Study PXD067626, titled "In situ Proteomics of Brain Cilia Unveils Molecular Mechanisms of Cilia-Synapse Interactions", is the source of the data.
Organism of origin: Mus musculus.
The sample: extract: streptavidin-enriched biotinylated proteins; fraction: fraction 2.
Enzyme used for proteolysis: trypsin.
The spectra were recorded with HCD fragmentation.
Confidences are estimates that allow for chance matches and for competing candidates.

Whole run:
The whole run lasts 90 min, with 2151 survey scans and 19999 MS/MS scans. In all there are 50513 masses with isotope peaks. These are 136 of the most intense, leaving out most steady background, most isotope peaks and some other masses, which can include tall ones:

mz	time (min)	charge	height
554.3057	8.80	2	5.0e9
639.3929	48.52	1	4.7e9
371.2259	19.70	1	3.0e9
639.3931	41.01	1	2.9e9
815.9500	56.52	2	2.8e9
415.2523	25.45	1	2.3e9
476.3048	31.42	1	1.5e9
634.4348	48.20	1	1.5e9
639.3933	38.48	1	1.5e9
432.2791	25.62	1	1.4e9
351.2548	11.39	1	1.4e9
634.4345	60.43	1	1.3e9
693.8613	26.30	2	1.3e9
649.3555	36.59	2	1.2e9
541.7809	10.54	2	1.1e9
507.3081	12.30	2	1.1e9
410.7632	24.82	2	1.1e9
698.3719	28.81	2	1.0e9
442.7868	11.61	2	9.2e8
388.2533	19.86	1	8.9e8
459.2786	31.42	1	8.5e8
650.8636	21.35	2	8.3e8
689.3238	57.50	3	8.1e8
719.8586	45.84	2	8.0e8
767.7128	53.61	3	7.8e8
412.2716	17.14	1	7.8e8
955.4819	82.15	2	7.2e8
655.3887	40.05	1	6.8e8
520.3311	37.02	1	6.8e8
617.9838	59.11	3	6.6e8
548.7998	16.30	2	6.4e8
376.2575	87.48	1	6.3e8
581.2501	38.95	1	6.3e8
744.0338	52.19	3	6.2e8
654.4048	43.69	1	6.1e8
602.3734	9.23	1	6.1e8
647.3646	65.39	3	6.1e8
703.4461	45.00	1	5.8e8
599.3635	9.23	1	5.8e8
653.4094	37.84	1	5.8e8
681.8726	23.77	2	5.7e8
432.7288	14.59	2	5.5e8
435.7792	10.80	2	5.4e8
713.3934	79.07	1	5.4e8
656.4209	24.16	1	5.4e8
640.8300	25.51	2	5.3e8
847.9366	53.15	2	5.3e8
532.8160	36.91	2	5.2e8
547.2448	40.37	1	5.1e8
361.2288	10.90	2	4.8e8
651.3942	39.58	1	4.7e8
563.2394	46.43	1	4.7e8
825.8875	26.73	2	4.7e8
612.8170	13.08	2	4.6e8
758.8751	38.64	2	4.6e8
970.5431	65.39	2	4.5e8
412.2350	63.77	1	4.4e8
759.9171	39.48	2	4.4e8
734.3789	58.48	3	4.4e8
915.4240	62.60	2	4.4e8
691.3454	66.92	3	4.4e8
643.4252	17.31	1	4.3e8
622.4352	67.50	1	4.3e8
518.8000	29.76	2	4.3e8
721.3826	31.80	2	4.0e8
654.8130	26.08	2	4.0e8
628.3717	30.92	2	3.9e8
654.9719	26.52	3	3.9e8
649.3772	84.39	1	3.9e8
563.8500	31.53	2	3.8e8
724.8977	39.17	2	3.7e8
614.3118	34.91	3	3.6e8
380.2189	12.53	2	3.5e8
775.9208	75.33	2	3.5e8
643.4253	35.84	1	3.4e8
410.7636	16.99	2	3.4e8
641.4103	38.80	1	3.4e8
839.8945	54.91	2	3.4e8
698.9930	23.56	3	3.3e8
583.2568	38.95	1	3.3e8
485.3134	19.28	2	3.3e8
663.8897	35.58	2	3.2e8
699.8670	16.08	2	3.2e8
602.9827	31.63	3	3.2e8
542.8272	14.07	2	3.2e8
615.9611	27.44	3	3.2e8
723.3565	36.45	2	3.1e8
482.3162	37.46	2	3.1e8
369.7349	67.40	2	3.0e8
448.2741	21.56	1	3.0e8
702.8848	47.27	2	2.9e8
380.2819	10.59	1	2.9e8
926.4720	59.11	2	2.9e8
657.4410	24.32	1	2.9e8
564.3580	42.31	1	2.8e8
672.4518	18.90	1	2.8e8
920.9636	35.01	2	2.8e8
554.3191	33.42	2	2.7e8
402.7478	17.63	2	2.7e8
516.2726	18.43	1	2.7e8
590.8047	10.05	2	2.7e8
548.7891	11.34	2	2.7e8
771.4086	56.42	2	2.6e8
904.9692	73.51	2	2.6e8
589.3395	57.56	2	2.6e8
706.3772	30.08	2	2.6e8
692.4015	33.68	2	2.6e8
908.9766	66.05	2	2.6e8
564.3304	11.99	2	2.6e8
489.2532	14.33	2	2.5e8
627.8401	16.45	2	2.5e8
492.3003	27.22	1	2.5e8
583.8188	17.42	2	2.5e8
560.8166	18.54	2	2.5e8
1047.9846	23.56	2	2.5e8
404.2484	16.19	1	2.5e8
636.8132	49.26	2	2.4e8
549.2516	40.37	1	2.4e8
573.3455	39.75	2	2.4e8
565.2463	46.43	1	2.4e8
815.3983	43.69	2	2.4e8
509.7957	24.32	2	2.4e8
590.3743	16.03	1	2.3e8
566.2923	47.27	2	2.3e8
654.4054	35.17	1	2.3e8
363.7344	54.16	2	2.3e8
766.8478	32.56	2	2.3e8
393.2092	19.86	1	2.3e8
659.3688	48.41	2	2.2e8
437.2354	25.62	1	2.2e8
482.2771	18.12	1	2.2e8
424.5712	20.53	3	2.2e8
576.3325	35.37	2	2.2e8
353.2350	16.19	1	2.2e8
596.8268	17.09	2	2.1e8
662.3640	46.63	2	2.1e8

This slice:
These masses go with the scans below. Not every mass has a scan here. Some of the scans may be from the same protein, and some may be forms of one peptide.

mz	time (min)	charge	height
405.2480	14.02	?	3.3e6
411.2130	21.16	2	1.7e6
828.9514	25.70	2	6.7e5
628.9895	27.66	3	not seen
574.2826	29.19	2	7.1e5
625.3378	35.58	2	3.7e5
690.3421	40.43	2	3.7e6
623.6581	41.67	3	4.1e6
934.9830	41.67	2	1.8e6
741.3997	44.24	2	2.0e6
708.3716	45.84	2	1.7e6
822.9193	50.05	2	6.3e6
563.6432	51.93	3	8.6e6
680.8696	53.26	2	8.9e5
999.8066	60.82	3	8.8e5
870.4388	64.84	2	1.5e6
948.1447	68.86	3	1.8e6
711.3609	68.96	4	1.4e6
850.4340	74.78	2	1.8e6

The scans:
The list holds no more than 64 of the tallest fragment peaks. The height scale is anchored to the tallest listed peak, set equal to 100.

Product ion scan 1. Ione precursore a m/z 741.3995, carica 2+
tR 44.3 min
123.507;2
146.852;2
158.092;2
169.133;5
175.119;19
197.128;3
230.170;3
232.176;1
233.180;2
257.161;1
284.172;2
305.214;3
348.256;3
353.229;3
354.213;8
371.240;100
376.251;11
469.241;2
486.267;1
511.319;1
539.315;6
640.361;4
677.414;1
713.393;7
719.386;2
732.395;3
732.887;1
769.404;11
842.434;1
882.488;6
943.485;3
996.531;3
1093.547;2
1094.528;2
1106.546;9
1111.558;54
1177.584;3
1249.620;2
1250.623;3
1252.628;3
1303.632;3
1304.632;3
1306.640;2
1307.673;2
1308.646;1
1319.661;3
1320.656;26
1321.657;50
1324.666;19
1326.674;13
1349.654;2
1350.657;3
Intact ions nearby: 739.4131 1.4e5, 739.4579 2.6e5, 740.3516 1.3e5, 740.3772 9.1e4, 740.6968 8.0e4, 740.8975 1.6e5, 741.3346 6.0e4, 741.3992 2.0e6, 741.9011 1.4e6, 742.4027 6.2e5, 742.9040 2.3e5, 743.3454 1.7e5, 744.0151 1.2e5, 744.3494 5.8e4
Labelled peaks:
y1: 175.119
y3: 371.240
y4: 486.267
y6: 713.393
y7: 842.434
y8: 943.485
y9: 1106.546
b1: 376.251
b2: 539.315
b3: 640.361
b4: 769.404
b5: 882.488
b6: 996.531
b7: 1111.558
b9: 1307.673
y1-NH3: 158.092
y2-NH3: 257.161
y3-H2O: 353.229
y3-NH3: 354.213
y4-NH3: 469.241
b7-H2O: 1093.547
b7-NH3: 1094.528
a1: 348.256
a2: 511.319
precursor-H2O++: 732.395
precursor-NH3++: 732.887
int(PV-CO): 169.133
int(PV): 197.128
whole tag: 305.214
What it could be:
#1 [TMTpro]-AYTELNDPVR - 0.99

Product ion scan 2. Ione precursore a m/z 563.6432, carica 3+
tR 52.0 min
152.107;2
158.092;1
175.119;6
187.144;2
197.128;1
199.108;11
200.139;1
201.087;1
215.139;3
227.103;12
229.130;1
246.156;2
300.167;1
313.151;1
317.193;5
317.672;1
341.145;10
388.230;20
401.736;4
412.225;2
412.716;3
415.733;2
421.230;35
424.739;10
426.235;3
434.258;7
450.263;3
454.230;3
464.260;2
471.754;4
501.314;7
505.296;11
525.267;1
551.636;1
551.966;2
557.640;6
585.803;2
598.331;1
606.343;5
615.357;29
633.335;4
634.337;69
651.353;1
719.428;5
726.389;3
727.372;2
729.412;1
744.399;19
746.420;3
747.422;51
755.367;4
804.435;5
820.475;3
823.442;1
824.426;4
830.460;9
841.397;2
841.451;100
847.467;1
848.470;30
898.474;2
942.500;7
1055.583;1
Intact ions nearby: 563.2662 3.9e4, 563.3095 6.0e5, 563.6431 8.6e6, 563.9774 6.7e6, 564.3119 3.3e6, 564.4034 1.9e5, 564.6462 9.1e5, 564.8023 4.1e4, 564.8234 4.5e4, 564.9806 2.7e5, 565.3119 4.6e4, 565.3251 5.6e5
Labelled peaks:
y1: 175.119
y2: 246.156
y3: 317.193
y4: 388.230
y5: 501.314
y6: 615.357
y7: 744.399
y8: 841.451
y8++: 421.230
y9: 942.500
y9++: 471.754
y10: 1055.583
b1: 434.258
b2: 505.296
b3: 634.337
b4: 747.422
b5: 848.470
y1-NH3: 158.092
y2-NH3: 229.130
y3-NH3: 300.167
y6-NH3: 598.331
y7-H2O: 726.389
y7-NH3: 727.372
y8-H2O: 823.442
y8-NH3: 824.426
y8-H2O++: 412.225
y8-NH3++: 412.716
b4-H2O: 729.412
b5-H2O: 830.460
a3: 606.343
a4: 719.428
a5: 820.475
precursor-H2O+++: 557.640
int(LT-CO): 187.144
int(LT-H2O): 197.128
int(TP): 199.108
int(AE): 201.087
int(LT): 215.139
int(PE): 227.103
int(PEN): 341.145
int(PENI): 454.230
int(PENIA): 525.267
What it could be:
#1 [TMTpro]-EAELTPENIAAAR - 0.99

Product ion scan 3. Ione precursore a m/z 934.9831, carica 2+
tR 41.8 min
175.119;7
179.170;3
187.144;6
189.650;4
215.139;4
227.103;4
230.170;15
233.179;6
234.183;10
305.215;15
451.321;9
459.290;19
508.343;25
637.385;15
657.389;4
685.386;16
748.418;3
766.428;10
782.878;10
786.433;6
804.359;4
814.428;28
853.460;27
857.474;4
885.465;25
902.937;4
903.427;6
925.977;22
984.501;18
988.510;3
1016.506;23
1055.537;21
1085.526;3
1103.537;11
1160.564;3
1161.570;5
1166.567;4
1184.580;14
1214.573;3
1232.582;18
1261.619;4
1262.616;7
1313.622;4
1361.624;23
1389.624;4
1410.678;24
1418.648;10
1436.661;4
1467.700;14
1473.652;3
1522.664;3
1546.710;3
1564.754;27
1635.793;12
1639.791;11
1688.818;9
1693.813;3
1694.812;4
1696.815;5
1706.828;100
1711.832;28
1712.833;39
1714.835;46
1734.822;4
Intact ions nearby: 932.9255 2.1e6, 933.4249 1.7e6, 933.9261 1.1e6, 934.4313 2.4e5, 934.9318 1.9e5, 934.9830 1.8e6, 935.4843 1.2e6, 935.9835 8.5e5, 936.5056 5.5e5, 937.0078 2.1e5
Labelled peaks:
y1: 451.321
y2: 508.343
y3: 637.385
y4: 766.428
y5: 853.460
y6: 984.501
y7: 1055.537
y8: 1184.580
y9: 1313.622
y10: 1410.678
y11: 1467.700
b2: 459.290
b4: 685.386
b5: 814.428
b6: 885.465
b7: 1016.506
b8: 1103.537
b9: 1232.582
b10: 1361.624
b11: 1418.648
y4-H2O: 748.418
y8-H2O: 1166.567
b8-H2O: 1085.526
b9-H2O: 1214.573
a4: 657.389
a5: 786.433
a6: 857.474
a7: 988.510
precursor-H2O++: 925.977
int(PE): 227.103
whole tag: 305.215
What it could be:
#1 [TMTpro]-PGPEEAMSEEGK[TMTpro] - 0.99

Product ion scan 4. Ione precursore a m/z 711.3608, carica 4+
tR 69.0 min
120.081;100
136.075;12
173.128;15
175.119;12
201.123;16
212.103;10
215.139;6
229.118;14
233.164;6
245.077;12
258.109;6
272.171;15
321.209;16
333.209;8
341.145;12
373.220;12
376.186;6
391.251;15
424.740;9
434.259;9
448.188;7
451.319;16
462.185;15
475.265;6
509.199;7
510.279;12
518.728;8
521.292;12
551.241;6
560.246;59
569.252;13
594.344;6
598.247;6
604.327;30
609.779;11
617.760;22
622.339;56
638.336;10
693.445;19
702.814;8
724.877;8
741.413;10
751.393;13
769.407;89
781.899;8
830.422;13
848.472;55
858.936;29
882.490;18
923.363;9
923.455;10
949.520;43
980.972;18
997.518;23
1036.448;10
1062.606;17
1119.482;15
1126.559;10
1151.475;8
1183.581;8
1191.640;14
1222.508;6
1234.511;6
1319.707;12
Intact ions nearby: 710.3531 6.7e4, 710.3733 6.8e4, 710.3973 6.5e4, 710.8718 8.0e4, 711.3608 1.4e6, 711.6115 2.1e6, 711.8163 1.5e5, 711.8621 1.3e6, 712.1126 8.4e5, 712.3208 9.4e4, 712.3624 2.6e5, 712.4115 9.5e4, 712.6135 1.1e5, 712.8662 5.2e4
Labelled peaks:
y1: 175.119
y2: 272.171
y3: 373.220
y4: 510.279
y5: 638.336
y7: 848.472
y7++: 424.740
y8: 949.520
y8++: 475.265
y9: 1062.606
y10: 1191.640
y11: 1319.707
y12++: 724.877
y13++: 781.899
y14++: 830.422
y15++: 858.936
y16++: 923.455
y17++: 980.972
b1: 434.259
b2: 521.292
b3: 622.339
b4: 769.407
b5: 882.490
b6: 997.518
b7: 1126.559
b8: 1183.581
b3-H2O: 604.327
b4-H2O: 751.393
a3: 594.344
a4: 741.413
int(LD-CO): 201.123
int(PN): 212.103
int(IT): 215.139
int(LD): 229.118
int(DE): 245.077
int(EQ): 258.109
int(PNE): 341.145
int(FLD): 376.186
int(PNEQE): 598.247
immonium F: 120.081
What it could be:
#1 [TMTpro]-ESTFLDEGPNEQEITPLQHTPR - 0.99

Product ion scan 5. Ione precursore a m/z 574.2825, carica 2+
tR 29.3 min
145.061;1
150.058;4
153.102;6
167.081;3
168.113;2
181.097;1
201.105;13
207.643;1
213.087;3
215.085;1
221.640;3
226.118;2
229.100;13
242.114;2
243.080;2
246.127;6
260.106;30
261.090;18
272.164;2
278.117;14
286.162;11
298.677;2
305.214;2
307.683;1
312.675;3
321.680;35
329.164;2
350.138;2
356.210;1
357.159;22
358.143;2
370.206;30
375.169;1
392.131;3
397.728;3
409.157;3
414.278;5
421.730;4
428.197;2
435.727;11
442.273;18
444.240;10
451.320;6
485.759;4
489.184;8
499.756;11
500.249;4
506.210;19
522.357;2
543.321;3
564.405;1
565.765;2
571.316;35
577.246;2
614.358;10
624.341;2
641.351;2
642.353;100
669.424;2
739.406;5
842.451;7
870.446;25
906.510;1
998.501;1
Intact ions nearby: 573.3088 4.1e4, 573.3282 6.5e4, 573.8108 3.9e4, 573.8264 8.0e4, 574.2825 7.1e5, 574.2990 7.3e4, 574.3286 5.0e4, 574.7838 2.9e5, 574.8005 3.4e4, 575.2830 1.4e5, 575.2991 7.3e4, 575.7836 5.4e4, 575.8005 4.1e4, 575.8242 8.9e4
Labelled peaks:
y1: 150.058
y2: 278.117
y3: 409.157
y4: 506.210
y5: 577.246
b1: 442.273
b2: 571.316
b3: 642.353
b4: 739.406
b4++: 370.206
b5: 870.446
b5++: 435.727
b6: 998.501
b6++: 499.756
y2-H2O: 260.106
y2-NH3: 261.090
y3-NH3: 392.131
y4-NH3: 489.184
b3-H2O: 624.341
a1: 414.278
a2: 543.321
a3: 614.358
a5: 842.451
precursor-NH3++: 565.765
int(PM-CO): 201.105
int(PM): 229.100
int(PMQ): 357.159
int(APMQ): 428.197
whole tag: 305.214
What it could be:
#1 [TMTpro]-HEAPMQM - 0.99

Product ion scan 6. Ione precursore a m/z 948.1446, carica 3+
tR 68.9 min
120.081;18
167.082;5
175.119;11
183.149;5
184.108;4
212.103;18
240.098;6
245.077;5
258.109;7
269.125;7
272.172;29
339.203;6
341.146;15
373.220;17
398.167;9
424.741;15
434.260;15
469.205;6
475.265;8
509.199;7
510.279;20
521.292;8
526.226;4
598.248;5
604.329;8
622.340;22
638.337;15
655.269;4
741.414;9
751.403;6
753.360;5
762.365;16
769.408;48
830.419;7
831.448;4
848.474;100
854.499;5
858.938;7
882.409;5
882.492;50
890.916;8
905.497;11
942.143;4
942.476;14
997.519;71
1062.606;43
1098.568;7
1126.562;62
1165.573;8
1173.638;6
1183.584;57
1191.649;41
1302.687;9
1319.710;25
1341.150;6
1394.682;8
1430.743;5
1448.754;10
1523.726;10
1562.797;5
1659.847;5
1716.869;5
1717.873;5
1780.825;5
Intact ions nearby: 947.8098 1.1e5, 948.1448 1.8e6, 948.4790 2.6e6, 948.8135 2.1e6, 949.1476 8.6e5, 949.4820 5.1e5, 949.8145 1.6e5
Same neutral mass as scan 4, in a different charge state and at about the same time. Shared peaks include scan 4's y5, y7, y7++, y8++, y9, y10, y11 and y15++.
Labelled peaks:
y1: 175.119
y2: 272.172
y3: 373.220
y4: 510.279
y5: 638.337
y7: 848.474
y7++: 424.741
y8++: 475.265
y9: 1062.606
y10: 1191.649
y11: 1319.710
y12: 1448.754
y13: 1562.797
y14: 1659.847
y15: 1716.869
y15++: 858.938
b1: 434.260
b2: 521.292
b3: 622.340
b4: 769.408
b5: 882.492
b6: 997.519
b7: 1126.562
b8: 1183.584
b10: 1394.682
b11: 1523.726
b13: 1780.825
y7-NH3: 831.448
y10-H2O: 1173.638
y11-NH3: 1302.687
y12-H2O: 1430.743
b3-H2O: 604.329
b4-H2O: 751.403
b8-H2O: 1165.573
a4: 741.414
a5: 854.499
a7: 1098.568
precursor-H2O+++: 942.143
precursor-NH3+++: 942.476
int(PN-CO): 184.108
int(PN): 212.103
int(EQ-H2O): 240.098
int(DE): 245.077
int(EQ): 258.109
int(GPN): 269.125
int(PLQ): 339.203
int(PNE): 341.146
int(EGPN): 398.167
int(PNEQ): 469.205
int(PNEQE): 598.248
immonium F: 120.081
y15 iso1: 1717.873
What it could be:
#1 [TMTpro]-ESTFLDEGPNEQEITPLQHTPR - 0.99

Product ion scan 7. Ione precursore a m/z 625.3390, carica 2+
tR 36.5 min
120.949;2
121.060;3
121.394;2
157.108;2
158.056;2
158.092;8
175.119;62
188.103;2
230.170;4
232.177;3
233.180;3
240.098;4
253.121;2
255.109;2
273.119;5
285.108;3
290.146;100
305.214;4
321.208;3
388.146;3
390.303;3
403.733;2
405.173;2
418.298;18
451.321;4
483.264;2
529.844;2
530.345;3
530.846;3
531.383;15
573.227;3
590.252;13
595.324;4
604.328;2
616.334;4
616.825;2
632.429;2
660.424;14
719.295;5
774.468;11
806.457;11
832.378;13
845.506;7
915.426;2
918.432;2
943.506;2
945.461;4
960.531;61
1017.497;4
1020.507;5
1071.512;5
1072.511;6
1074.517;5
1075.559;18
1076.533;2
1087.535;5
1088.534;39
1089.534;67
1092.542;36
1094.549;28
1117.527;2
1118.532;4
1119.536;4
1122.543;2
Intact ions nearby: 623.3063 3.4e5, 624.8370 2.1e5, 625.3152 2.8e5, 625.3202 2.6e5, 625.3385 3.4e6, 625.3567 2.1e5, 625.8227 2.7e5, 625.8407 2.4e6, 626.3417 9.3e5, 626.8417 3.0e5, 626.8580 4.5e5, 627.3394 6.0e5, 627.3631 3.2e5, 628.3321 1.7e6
Labelled peaks:
y1: 175.119
y2: 290.146
y3: 405.173
y5: 590.252
y6: 719.295
y7: 832.378
b1: 418.298
b2: 531.383
b3: 660.424
b4: 774.468
b5: 845.506
b6: 960.531
b7: 1075.559
y1-H2O: 157.108
y1-NH3: 158.092
y2-NH3: 273.119
y3-NH3: 388.146
y5-NH3: 573.227
b6-NH3: 943.506
a1: 390.303
a3: 632.429
precursor-H2O++: 616.334
precursor-NH3++: 616.825
whole tag: 305.214
What it could be:
#1 [TMTpro]-LLENADDR - 0.99

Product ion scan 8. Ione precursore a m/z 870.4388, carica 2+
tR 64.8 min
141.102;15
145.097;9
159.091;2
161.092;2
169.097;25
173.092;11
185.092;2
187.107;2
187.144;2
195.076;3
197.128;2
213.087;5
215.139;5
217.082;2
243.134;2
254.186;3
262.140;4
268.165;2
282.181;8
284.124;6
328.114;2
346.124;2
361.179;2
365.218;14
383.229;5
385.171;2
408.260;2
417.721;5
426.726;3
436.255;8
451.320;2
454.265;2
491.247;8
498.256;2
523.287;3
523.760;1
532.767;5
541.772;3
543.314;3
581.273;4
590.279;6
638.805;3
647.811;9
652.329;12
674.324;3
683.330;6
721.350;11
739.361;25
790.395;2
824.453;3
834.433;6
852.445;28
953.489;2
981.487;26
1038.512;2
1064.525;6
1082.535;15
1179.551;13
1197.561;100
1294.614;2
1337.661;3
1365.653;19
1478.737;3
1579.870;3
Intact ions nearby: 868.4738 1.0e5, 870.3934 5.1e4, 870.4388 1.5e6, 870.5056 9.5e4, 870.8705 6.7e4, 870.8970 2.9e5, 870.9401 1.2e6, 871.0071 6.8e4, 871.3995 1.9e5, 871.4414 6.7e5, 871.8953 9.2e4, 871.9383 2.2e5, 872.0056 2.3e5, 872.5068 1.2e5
Labelled peaks:
y2: 161.092
y3: 262.140
y6: 543.314
b1: 436.255
b2: 523.287
b3: 652.329
b4: 739.361
b5: 852.445
b6: 981.487
b7: 1082.535
b8: 1197.561
b9: 1294.614
b10: 1365.653
b11: 1478.737
b4-H2O: 721.350
b5-H2O: 834.433
b7-H2O: 1064.525
b8-H2O: 1179.551
a1: 408.260
a5: 824.453
a6: 953.489
a10: 1337.661
int(PA-CO): 141.102
int(TA-CO): 145.097
int(PA): 169.097
int(TA): 173.092
int(DP-CO): 185.092
int(IT-CO): 187.144
int(IT-H2O): 197.128
int(DP): 213.087
int(IT): 215.139
int(SE): 217.082
int(LE): 243.134
int(PAI): 282.181
int(DPA): 284.124
int(ETD-H2O): 328.114
int(ETD): 346.124
int(PAIT): 383.229
int(TDPA): 385.171
int(PAITA): 454.265
What it could be:
#1 [TMTpro]-MSESLETDPAITAA - 0.99

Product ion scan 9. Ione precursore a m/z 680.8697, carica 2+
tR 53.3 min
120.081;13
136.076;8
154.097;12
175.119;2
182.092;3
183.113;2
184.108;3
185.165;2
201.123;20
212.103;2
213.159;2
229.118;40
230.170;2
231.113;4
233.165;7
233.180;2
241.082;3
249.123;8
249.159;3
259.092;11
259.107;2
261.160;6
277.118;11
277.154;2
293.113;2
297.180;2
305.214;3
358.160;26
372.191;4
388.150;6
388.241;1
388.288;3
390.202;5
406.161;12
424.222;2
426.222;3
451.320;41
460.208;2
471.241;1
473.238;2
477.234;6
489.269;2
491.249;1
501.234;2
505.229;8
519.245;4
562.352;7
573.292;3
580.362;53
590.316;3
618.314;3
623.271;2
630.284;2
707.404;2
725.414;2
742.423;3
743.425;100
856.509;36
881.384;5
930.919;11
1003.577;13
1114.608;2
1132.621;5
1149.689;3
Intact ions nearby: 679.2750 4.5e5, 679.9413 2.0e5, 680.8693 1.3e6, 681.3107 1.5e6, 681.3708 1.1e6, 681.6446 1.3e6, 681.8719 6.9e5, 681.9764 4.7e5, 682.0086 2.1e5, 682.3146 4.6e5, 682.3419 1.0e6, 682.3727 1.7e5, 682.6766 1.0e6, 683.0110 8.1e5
Labelled peaks:
y1: 451.320
y2: 580.362
y3: 743.425
y4: 856.509
y5: 1003.577
y6: 1132.621
b2: 229.118
b3: 358.160
b4: 505.229
b5: 618.314
y2-H2O: 562.352
y3-H2O: 725.414
y6-H2O: 1114.608
a2: 201.123
a4: 477.234
a5: 590.316
int(FL-CO): 233.165
int(EE-H2O): 241.082
int(EF-CO): 249.123
int(LY-CO): 249.159
int(EE): 259.092
int(EF-H2O): 259.107
int(FL): 261.160
int(EF): 277.118
int(LY): 277.154
int(YE): 293.113
int(EFL-H2O): 372.191
int(EEF-H2O): 388.150
int(EFL): 390.202
int(EEF): 406.161
int(FLY): 424.222
int(EEFL): 519.245
immonium F: 120.081
immonium Y: 136.076
whole tag: 305.214
What it could be:
#1 VEEFLYEK[TMTpro] - 0.99

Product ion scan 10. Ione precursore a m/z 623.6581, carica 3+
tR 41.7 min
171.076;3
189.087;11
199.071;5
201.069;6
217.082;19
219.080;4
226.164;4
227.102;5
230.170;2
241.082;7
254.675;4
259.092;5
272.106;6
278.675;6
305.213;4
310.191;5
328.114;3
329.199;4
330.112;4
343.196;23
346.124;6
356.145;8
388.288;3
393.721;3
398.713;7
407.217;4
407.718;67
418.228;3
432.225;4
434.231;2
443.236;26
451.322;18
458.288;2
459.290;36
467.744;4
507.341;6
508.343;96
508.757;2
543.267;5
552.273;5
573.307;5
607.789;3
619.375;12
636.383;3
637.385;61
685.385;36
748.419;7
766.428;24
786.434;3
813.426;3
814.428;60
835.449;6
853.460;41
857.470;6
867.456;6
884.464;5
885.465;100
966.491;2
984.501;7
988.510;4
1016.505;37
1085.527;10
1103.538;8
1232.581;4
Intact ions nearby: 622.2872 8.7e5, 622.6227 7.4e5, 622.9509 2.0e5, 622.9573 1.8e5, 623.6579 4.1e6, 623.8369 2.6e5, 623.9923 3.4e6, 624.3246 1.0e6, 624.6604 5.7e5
The same neutral mass as scan 3, at another charge and at about the same time. Recurring here: scan 3's b8, b9, y1, y2, y3, y4, y5 and y6.
Labelled peaks:
y1: 451.322
y1++: 226.164
y2: 508.343
y2++: 254.675
y3: 637.385
y4: 766.428
y5: 853.460
y6: 984.501
b2: 459.290
b4: 685.385
b5: 814.428
b6: 885.465
b7: 1016.505
b8: 1103.538
b9: 1232.581
y3-H2O: 619.375
y3-H2O++: 310.191
y4-H2O: 748.419
y5-H2O: 835.449
y5-H2O++: 418.228
y6-H2O: 966.491
b6-H2O: 867.456
b8-H2O: 1085.527
a5: 786.434
a6: 857.470
a7: 988.510
int(SE-CO): 189.087
int(SE-H2O): 199.071
int(MS-H2O): 201.069
int(SE): 217.082
int(MS): 219.080
int(PE): 227.102
int(EE-H2O): 241.082
int(EE): 259.092
int(SEE-H2O): 328.114
int(SEE): 346.124
int(PEE): 356.145
whole tag: 305.213
What it could be:
#1 [TMTpro]-PGPEEAMSEEGK[TMTpro] - 0.99

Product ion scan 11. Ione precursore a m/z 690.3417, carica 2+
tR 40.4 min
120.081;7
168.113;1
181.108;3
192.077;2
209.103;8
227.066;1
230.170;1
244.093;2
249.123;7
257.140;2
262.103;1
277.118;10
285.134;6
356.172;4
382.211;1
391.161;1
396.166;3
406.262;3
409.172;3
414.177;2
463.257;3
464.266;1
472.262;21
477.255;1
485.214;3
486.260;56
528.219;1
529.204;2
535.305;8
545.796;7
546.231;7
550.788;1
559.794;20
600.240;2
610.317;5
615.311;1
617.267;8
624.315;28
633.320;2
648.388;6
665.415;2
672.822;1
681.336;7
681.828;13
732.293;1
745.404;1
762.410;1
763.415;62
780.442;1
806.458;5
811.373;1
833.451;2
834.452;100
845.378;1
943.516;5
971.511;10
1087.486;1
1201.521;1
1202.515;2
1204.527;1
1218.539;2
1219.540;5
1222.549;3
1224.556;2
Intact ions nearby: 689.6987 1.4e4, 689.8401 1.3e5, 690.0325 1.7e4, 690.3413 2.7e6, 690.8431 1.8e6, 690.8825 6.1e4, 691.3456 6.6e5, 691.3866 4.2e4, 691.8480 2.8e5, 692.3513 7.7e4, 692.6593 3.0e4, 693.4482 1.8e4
Labelled peaks:
y2: 262.103
y3: 409.172
y4: 546.231
y5: 617.267
y6: 732.293
y7: 845.378
b1: 406.262
b2: 535.305
b3: 648.388
b4: 763.415
b5: 834.452
b6: 971.511
b6++: 486.260
b7++: 559.794
b8++: 624.315
y2-H2O: 244.093
y3-H2O: 391.161
y4-H2O: 528.219
y4-NH3: 529.204
y5-NH3: 600.240
b4-H2O: 745.404
b6-H2O++: 477.255
b7-H2O++: 550.788
b8-H2O++: 615.311
a5: 806.458
a6: 943.516
precursor-H2O++: 681.336
precursor-NH3++: 681.828
int(AH-CO): 181.108
int(AH): 209.103
int(FE-CO): 249.123
int(HF-CO): 257.140
int(FE): 277.118
int(HF): 285.134
int(AHF): 356.172
int(HFE-H2O): 396.166
int(HFE): 414.177
int(AHFE): 485.214
immonium F: 120.081
What it could be:
#1 [TMTpro]-TELDAHFEN - 0.99

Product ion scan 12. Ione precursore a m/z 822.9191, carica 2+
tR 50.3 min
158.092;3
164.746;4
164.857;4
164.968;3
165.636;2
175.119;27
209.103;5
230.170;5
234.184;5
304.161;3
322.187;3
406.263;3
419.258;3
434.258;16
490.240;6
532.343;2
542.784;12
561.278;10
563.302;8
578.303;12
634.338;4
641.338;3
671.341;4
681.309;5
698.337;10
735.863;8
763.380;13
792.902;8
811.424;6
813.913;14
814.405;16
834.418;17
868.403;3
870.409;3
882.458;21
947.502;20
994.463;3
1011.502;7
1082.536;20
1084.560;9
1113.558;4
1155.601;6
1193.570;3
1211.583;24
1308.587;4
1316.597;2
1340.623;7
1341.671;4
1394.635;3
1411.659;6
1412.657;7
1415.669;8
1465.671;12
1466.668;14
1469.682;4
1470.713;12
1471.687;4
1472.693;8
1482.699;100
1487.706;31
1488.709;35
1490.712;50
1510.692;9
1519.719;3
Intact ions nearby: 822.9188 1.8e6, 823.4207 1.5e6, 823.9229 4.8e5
Labelled peaks:
y1: 175.119
y2: 304.161
y3: 490.240
y4: 561.278
y5: 698.337
y6: 811.424
y7: 882.458
y8: 1011.502
y9: 1082.536
y10: 1211.583
b1: 434.258
b2: 563.302
b3: 634.338
b4: 763.380
b5: 834.418
b6: 947.502
b7: 1084.560
b7++: 542.784
b8: 1155.601
b8++: 578.303
b9: 1341.671
b9++: 671.341
b10: 1470.713
b10++: 735.863
y1-NH3: 158.092
y5-NH3: 681.309
y10-H2O: 1193.570
a1: 406.263
precursor-H2O++: 813.913
precursor-NH3++: 814.405
int(HA): 209.103
int(ALH): 322.187
What it could be:
#1 [TMTpro]-EEAEALHAWER - 0.99

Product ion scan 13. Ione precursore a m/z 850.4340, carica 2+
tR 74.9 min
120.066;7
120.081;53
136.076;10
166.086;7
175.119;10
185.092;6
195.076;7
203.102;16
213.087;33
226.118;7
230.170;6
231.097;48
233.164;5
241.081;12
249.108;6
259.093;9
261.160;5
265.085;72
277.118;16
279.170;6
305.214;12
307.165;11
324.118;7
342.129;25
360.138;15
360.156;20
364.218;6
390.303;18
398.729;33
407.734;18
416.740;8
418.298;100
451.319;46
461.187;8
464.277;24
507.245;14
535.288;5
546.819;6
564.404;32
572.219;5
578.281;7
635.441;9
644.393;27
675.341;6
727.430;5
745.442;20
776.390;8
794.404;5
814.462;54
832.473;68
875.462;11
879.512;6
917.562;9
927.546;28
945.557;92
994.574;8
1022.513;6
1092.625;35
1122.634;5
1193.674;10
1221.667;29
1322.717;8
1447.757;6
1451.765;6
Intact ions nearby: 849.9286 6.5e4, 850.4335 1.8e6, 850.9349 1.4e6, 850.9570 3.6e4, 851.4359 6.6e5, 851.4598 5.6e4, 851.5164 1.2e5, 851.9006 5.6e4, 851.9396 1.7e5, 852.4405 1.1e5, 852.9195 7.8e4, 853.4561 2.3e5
Labelled peaks:
y1: 120.066
y2: 249.108
b1: 418.298
b3: 644.393
b4: 745.442
b5: 832.473
b6: 945.557
b7: 1092.625
b8: 1221.667
b9: 1322.717
b10: 1451.765
y2-H2O: 231.097
y3-H2O: 360.138
y4-H2O: 461.187
b4-H2O: 727.430
b5-H2O: 814.462
b6-H2O: 927.546
a1: 390.303
a6: 917.562
a8: 1193.674
int(LF-CO): 233.164
int(EE-H2O): 241.081
int(EE): 259.093
int(LF): 261.160
int(FE): 277.118
immonium F: 120.081
whole tag: 305.214
What it could be:
#1 [TMTpro]-LPETSLFETEET - 0.99

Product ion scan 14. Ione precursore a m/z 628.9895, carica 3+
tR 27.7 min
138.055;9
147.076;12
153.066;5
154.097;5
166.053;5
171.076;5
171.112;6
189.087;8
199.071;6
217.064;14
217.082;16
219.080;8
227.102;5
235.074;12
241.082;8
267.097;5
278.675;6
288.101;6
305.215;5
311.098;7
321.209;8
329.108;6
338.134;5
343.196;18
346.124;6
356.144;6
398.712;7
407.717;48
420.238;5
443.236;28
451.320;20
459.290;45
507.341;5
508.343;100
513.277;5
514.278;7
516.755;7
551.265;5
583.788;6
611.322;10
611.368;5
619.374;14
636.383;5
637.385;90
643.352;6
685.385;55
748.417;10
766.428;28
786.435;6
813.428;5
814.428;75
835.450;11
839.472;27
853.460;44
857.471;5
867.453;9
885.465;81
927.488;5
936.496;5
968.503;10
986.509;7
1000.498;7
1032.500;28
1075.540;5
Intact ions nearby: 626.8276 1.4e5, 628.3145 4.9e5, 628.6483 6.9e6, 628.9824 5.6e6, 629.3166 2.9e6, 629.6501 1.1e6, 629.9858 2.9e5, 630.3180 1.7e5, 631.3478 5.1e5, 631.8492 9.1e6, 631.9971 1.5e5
Against scan 10, this peptide measures about 15.99 Da heavier. Shared peaks include scan 10's b4, b5, b6, y1, y2, y3, y4 and y5. Moved by the same mass: scan 10's b7 to 1032.500, y6 to 1000.498.
Labelled peaks:
y1: 451.320
y2: 508.343
y3: 637.385
y4: 766.428
y5: 853.460
y6: 1000.498
b2: 459.290
b4: 685.385
b5: 814.428
b6: 885.465
b7: 1032.500
y3-H2O: 619.374
y4-H2O: 748.417
y5-H2O: 835.450
y6-CH4SO: 936.496
b6-H2O: 867.453
b7-CH4SO: 968.503
a5: 786.435
a6: 857.471
int(SE-CO): 189.087
int(SE-H2O): 199.071
int(M[Oxidation]S-H2O): 217.064
int(SE): 217.082
int(AM[Oxidation]): 219.080
int(PE): 227.102
int(M[Oxidation]S): 235.074
int(PEE-H2O): 338.134
int(SEE): 346.124
int(PEE): 356.144
whole tag: 305.215
What it could be:
#1 [TMTpro]-PGPEEAM[Oxidation]SEEGK[TMTpro] - 0.99

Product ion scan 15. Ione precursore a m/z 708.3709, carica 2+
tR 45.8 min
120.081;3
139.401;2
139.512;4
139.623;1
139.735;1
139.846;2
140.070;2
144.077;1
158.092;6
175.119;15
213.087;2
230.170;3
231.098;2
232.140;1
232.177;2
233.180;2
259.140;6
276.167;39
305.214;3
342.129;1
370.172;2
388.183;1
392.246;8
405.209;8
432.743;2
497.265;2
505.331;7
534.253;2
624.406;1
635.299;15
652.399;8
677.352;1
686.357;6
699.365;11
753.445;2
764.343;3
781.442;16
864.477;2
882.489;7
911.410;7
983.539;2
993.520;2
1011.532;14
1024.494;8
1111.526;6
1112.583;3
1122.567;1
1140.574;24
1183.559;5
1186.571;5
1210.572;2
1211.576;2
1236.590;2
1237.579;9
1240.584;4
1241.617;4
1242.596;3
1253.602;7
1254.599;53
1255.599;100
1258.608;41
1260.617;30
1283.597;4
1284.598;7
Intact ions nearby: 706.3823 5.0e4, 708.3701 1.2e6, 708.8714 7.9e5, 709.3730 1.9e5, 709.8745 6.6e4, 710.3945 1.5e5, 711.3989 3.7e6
Labelled peaks:
y1: 175.119
y2: 276.167
y3: 405.209
y4: 534.253
y5: 635.299
y6: 764.343
y7: 911.410
y8: 1024.494
b1: 392.246
b2: 505.331
b3: 652.399
b4: 781.442
b5: 882.489
b6: 1011.532
b7: 1140.574
b8: 1241.617
y1-NH3: 158.092
y2-NH3: 259.140
y3-NH3: 388.183
b5-H2O: 864.477
b6-H2O: 993.520
b7-H2O: 1122.567
a3: 624.406
a4: 753.445
a6: 983.539
a7: 1112.583
precursor-H2O++: 699.365
immonium F: 120.081
whole tag: 305.214
What it could be:
#1 [TMTpro]-SLFETEETR - 0.99

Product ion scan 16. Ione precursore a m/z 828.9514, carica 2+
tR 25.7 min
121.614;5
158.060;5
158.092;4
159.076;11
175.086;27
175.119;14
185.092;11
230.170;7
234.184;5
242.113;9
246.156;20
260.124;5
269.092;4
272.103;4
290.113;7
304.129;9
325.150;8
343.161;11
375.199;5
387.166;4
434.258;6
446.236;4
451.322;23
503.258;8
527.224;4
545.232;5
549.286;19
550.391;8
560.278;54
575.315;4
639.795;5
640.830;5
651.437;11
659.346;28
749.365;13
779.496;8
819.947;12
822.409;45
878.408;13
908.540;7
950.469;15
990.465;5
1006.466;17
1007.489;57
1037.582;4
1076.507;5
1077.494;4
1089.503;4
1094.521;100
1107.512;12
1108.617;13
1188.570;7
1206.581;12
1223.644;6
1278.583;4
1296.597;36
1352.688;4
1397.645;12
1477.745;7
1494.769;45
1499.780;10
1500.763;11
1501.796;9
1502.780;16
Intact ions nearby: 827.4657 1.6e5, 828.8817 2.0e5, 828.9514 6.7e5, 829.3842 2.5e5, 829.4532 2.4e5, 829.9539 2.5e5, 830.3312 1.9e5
Labelled peaks:
y1: 451.322
y2: 550.391
y3: 651.437
y4: 779.496
y5: 908.540
y6: 1037.582
y7: 1108.617
y8: 1223.644
b1: 434.258
b2: 549.286
b4: 749.365
b5: 878.408
b6: 1006.466
b7: 1107.512
b8: 1206.581
b7-H2O: 1089.503
b8-H2O: 1188.570
precursor-H2O++: 819.947
What it could be:
#1 [TMTpro]-EDAEEQTVK[TMTpro] - 0.99

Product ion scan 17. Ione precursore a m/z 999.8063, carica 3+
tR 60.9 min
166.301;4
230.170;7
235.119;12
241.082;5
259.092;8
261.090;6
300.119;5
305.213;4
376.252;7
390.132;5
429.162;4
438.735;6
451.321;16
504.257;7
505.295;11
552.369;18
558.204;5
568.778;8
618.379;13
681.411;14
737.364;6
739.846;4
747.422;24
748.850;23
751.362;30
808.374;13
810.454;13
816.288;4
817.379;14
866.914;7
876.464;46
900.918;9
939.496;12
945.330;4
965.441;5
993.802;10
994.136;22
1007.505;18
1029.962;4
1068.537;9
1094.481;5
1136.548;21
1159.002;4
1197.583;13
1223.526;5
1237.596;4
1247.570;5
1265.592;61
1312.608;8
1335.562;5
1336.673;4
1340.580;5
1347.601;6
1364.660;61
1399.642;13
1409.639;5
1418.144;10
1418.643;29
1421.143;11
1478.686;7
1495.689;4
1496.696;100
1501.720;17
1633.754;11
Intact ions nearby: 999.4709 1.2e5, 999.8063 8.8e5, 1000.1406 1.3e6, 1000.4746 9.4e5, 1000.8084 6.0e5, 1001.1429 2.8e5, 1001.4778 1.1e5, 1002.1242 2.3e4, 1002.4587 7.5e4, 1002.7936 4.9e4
Labelled peaks:
y1: 451.321
y2: 552.369
y3: 681.411
y4: 810.454
y5: 939.496
y6: 1068.537
y7: 1197.583
y8: 1312.608
y9: 1399.642
y10: 1496.696
y10++: 748.850
y11: 1633.754
y11++: 817.379
y12++: 866.914
b1: 376.252
b2: 505.295
b3: 618.379
b4: 747.422
b5: 876.464
b6: 1007.505
b7: 1136.548
b8: 1265.592
b9: 1364.660
b10: 1501.720
b10++: 751.362
b13++: 900.918
b14++: 965.441
b15++: 1029.962
b16++: 1094.481
b17++: 1159.002
b18++: 1223.526
y10-H2O: 1478.686
y10-H2O++: 739.846
y11-H2O++: 808.374
b8-H2O: 1247.570
a8: 1237.596
a9: 1336.673
precursor-H2O+++: 993.802
precursor-NH3+++: 994.136
int(HP): 235.119
int(EE-H2O): 241.082
int(EE): 259.092
int(EM): 261.090
int(PSD): 300.119
int(EEM): 390.132
int(PSDE): 429.162
int(PSDEE): 558.204
whole tag: 305.213
What it could be:
#1 [TMTpro]-AELEEMEEVHPSDEEEEETK[TMTpro] - 0.99

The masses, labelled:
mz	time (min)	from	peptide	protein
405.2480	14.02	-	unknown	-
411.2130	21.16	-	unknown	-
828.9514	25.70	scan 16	[TMTpro]-EDAEEQTVK[TMTpro]	Map1a
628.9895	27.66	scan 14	[TMTpro]-PGPEEAM[Oxidation]SEEGK[TMTpro]	Map1a
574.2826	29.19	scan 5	[TMTpro]-HEAPMQM	Rab3c
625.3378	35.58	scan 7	[TMTpro]-LLENADDR	Ngef
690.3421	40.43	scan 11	[TMTpro]-TELDAHFEN	Sh3glb2
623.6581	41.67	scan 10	[TMTpro]-PGPEEAMSEEGK[TMTpro]	Map1a
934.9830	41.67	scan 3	[TMTpro]-PGPEEAMSEEGK[TMTpro]	Map1a
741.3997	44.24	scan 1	[TMTpro]-AYTELNDPVR	Kars1
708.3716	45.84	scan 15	[TMTpro]-SLFETEETR	Kars1
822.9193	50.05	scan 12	[TMTpro]-EEAEALHAWER	Map1a
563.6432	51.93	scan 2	[TMTpro]-EAELTPENIAAAR	Map1a
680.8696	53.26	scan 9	VEEFLYEK[TMTpro]	Sh3glb2
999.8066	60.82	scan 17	[TMTpro]-AELEEMEEVHPSDEEEEETK[TMTpro]	Map1a
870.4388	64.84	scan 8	[TMTpro]-MSESLETDPAITAA	Rab3c
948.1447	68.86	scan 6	[TMTpro]-ESTFLDEGPNEQEITPLQHTPR	Map1a
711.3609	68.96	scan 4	[TMTpro]-ESTFLDEGPNEQEITPLQHTPR	Map1a
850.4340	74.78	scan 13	[TMTpro]-LPETSLFETEET	Kars1

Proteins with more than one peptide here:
- Scans 1, 13 and 15: 3 peptides of Lysine--tRNA ligase (Kars1, Q99MN1). These scans cover residues 406-418 and 496-505 of its 595 residues.
- Scans 2, 3, 4, 6, 10, 12, 14, 16 and 17: 6 peptides of Microtubule-associated protein 1A (Map1a, Q9QYR6). These scans cover residues 629-641, 656-675, 1036-1056, 1698-1719 and 2358-2368 of its 2776 residues.
- Scans 5 and 8: 2 peptides of Ras-related protein Rab-3C (Rab3c, P62823). These scans cover residues 3-9 and 195-208 of its 227 residues.
- Scans 9 and 11: 2 peptides of Endophilin-B2 (Sh3glb2, Q8R3V5). These scans cover residues 33-41 and 72-79 of its 400 residues.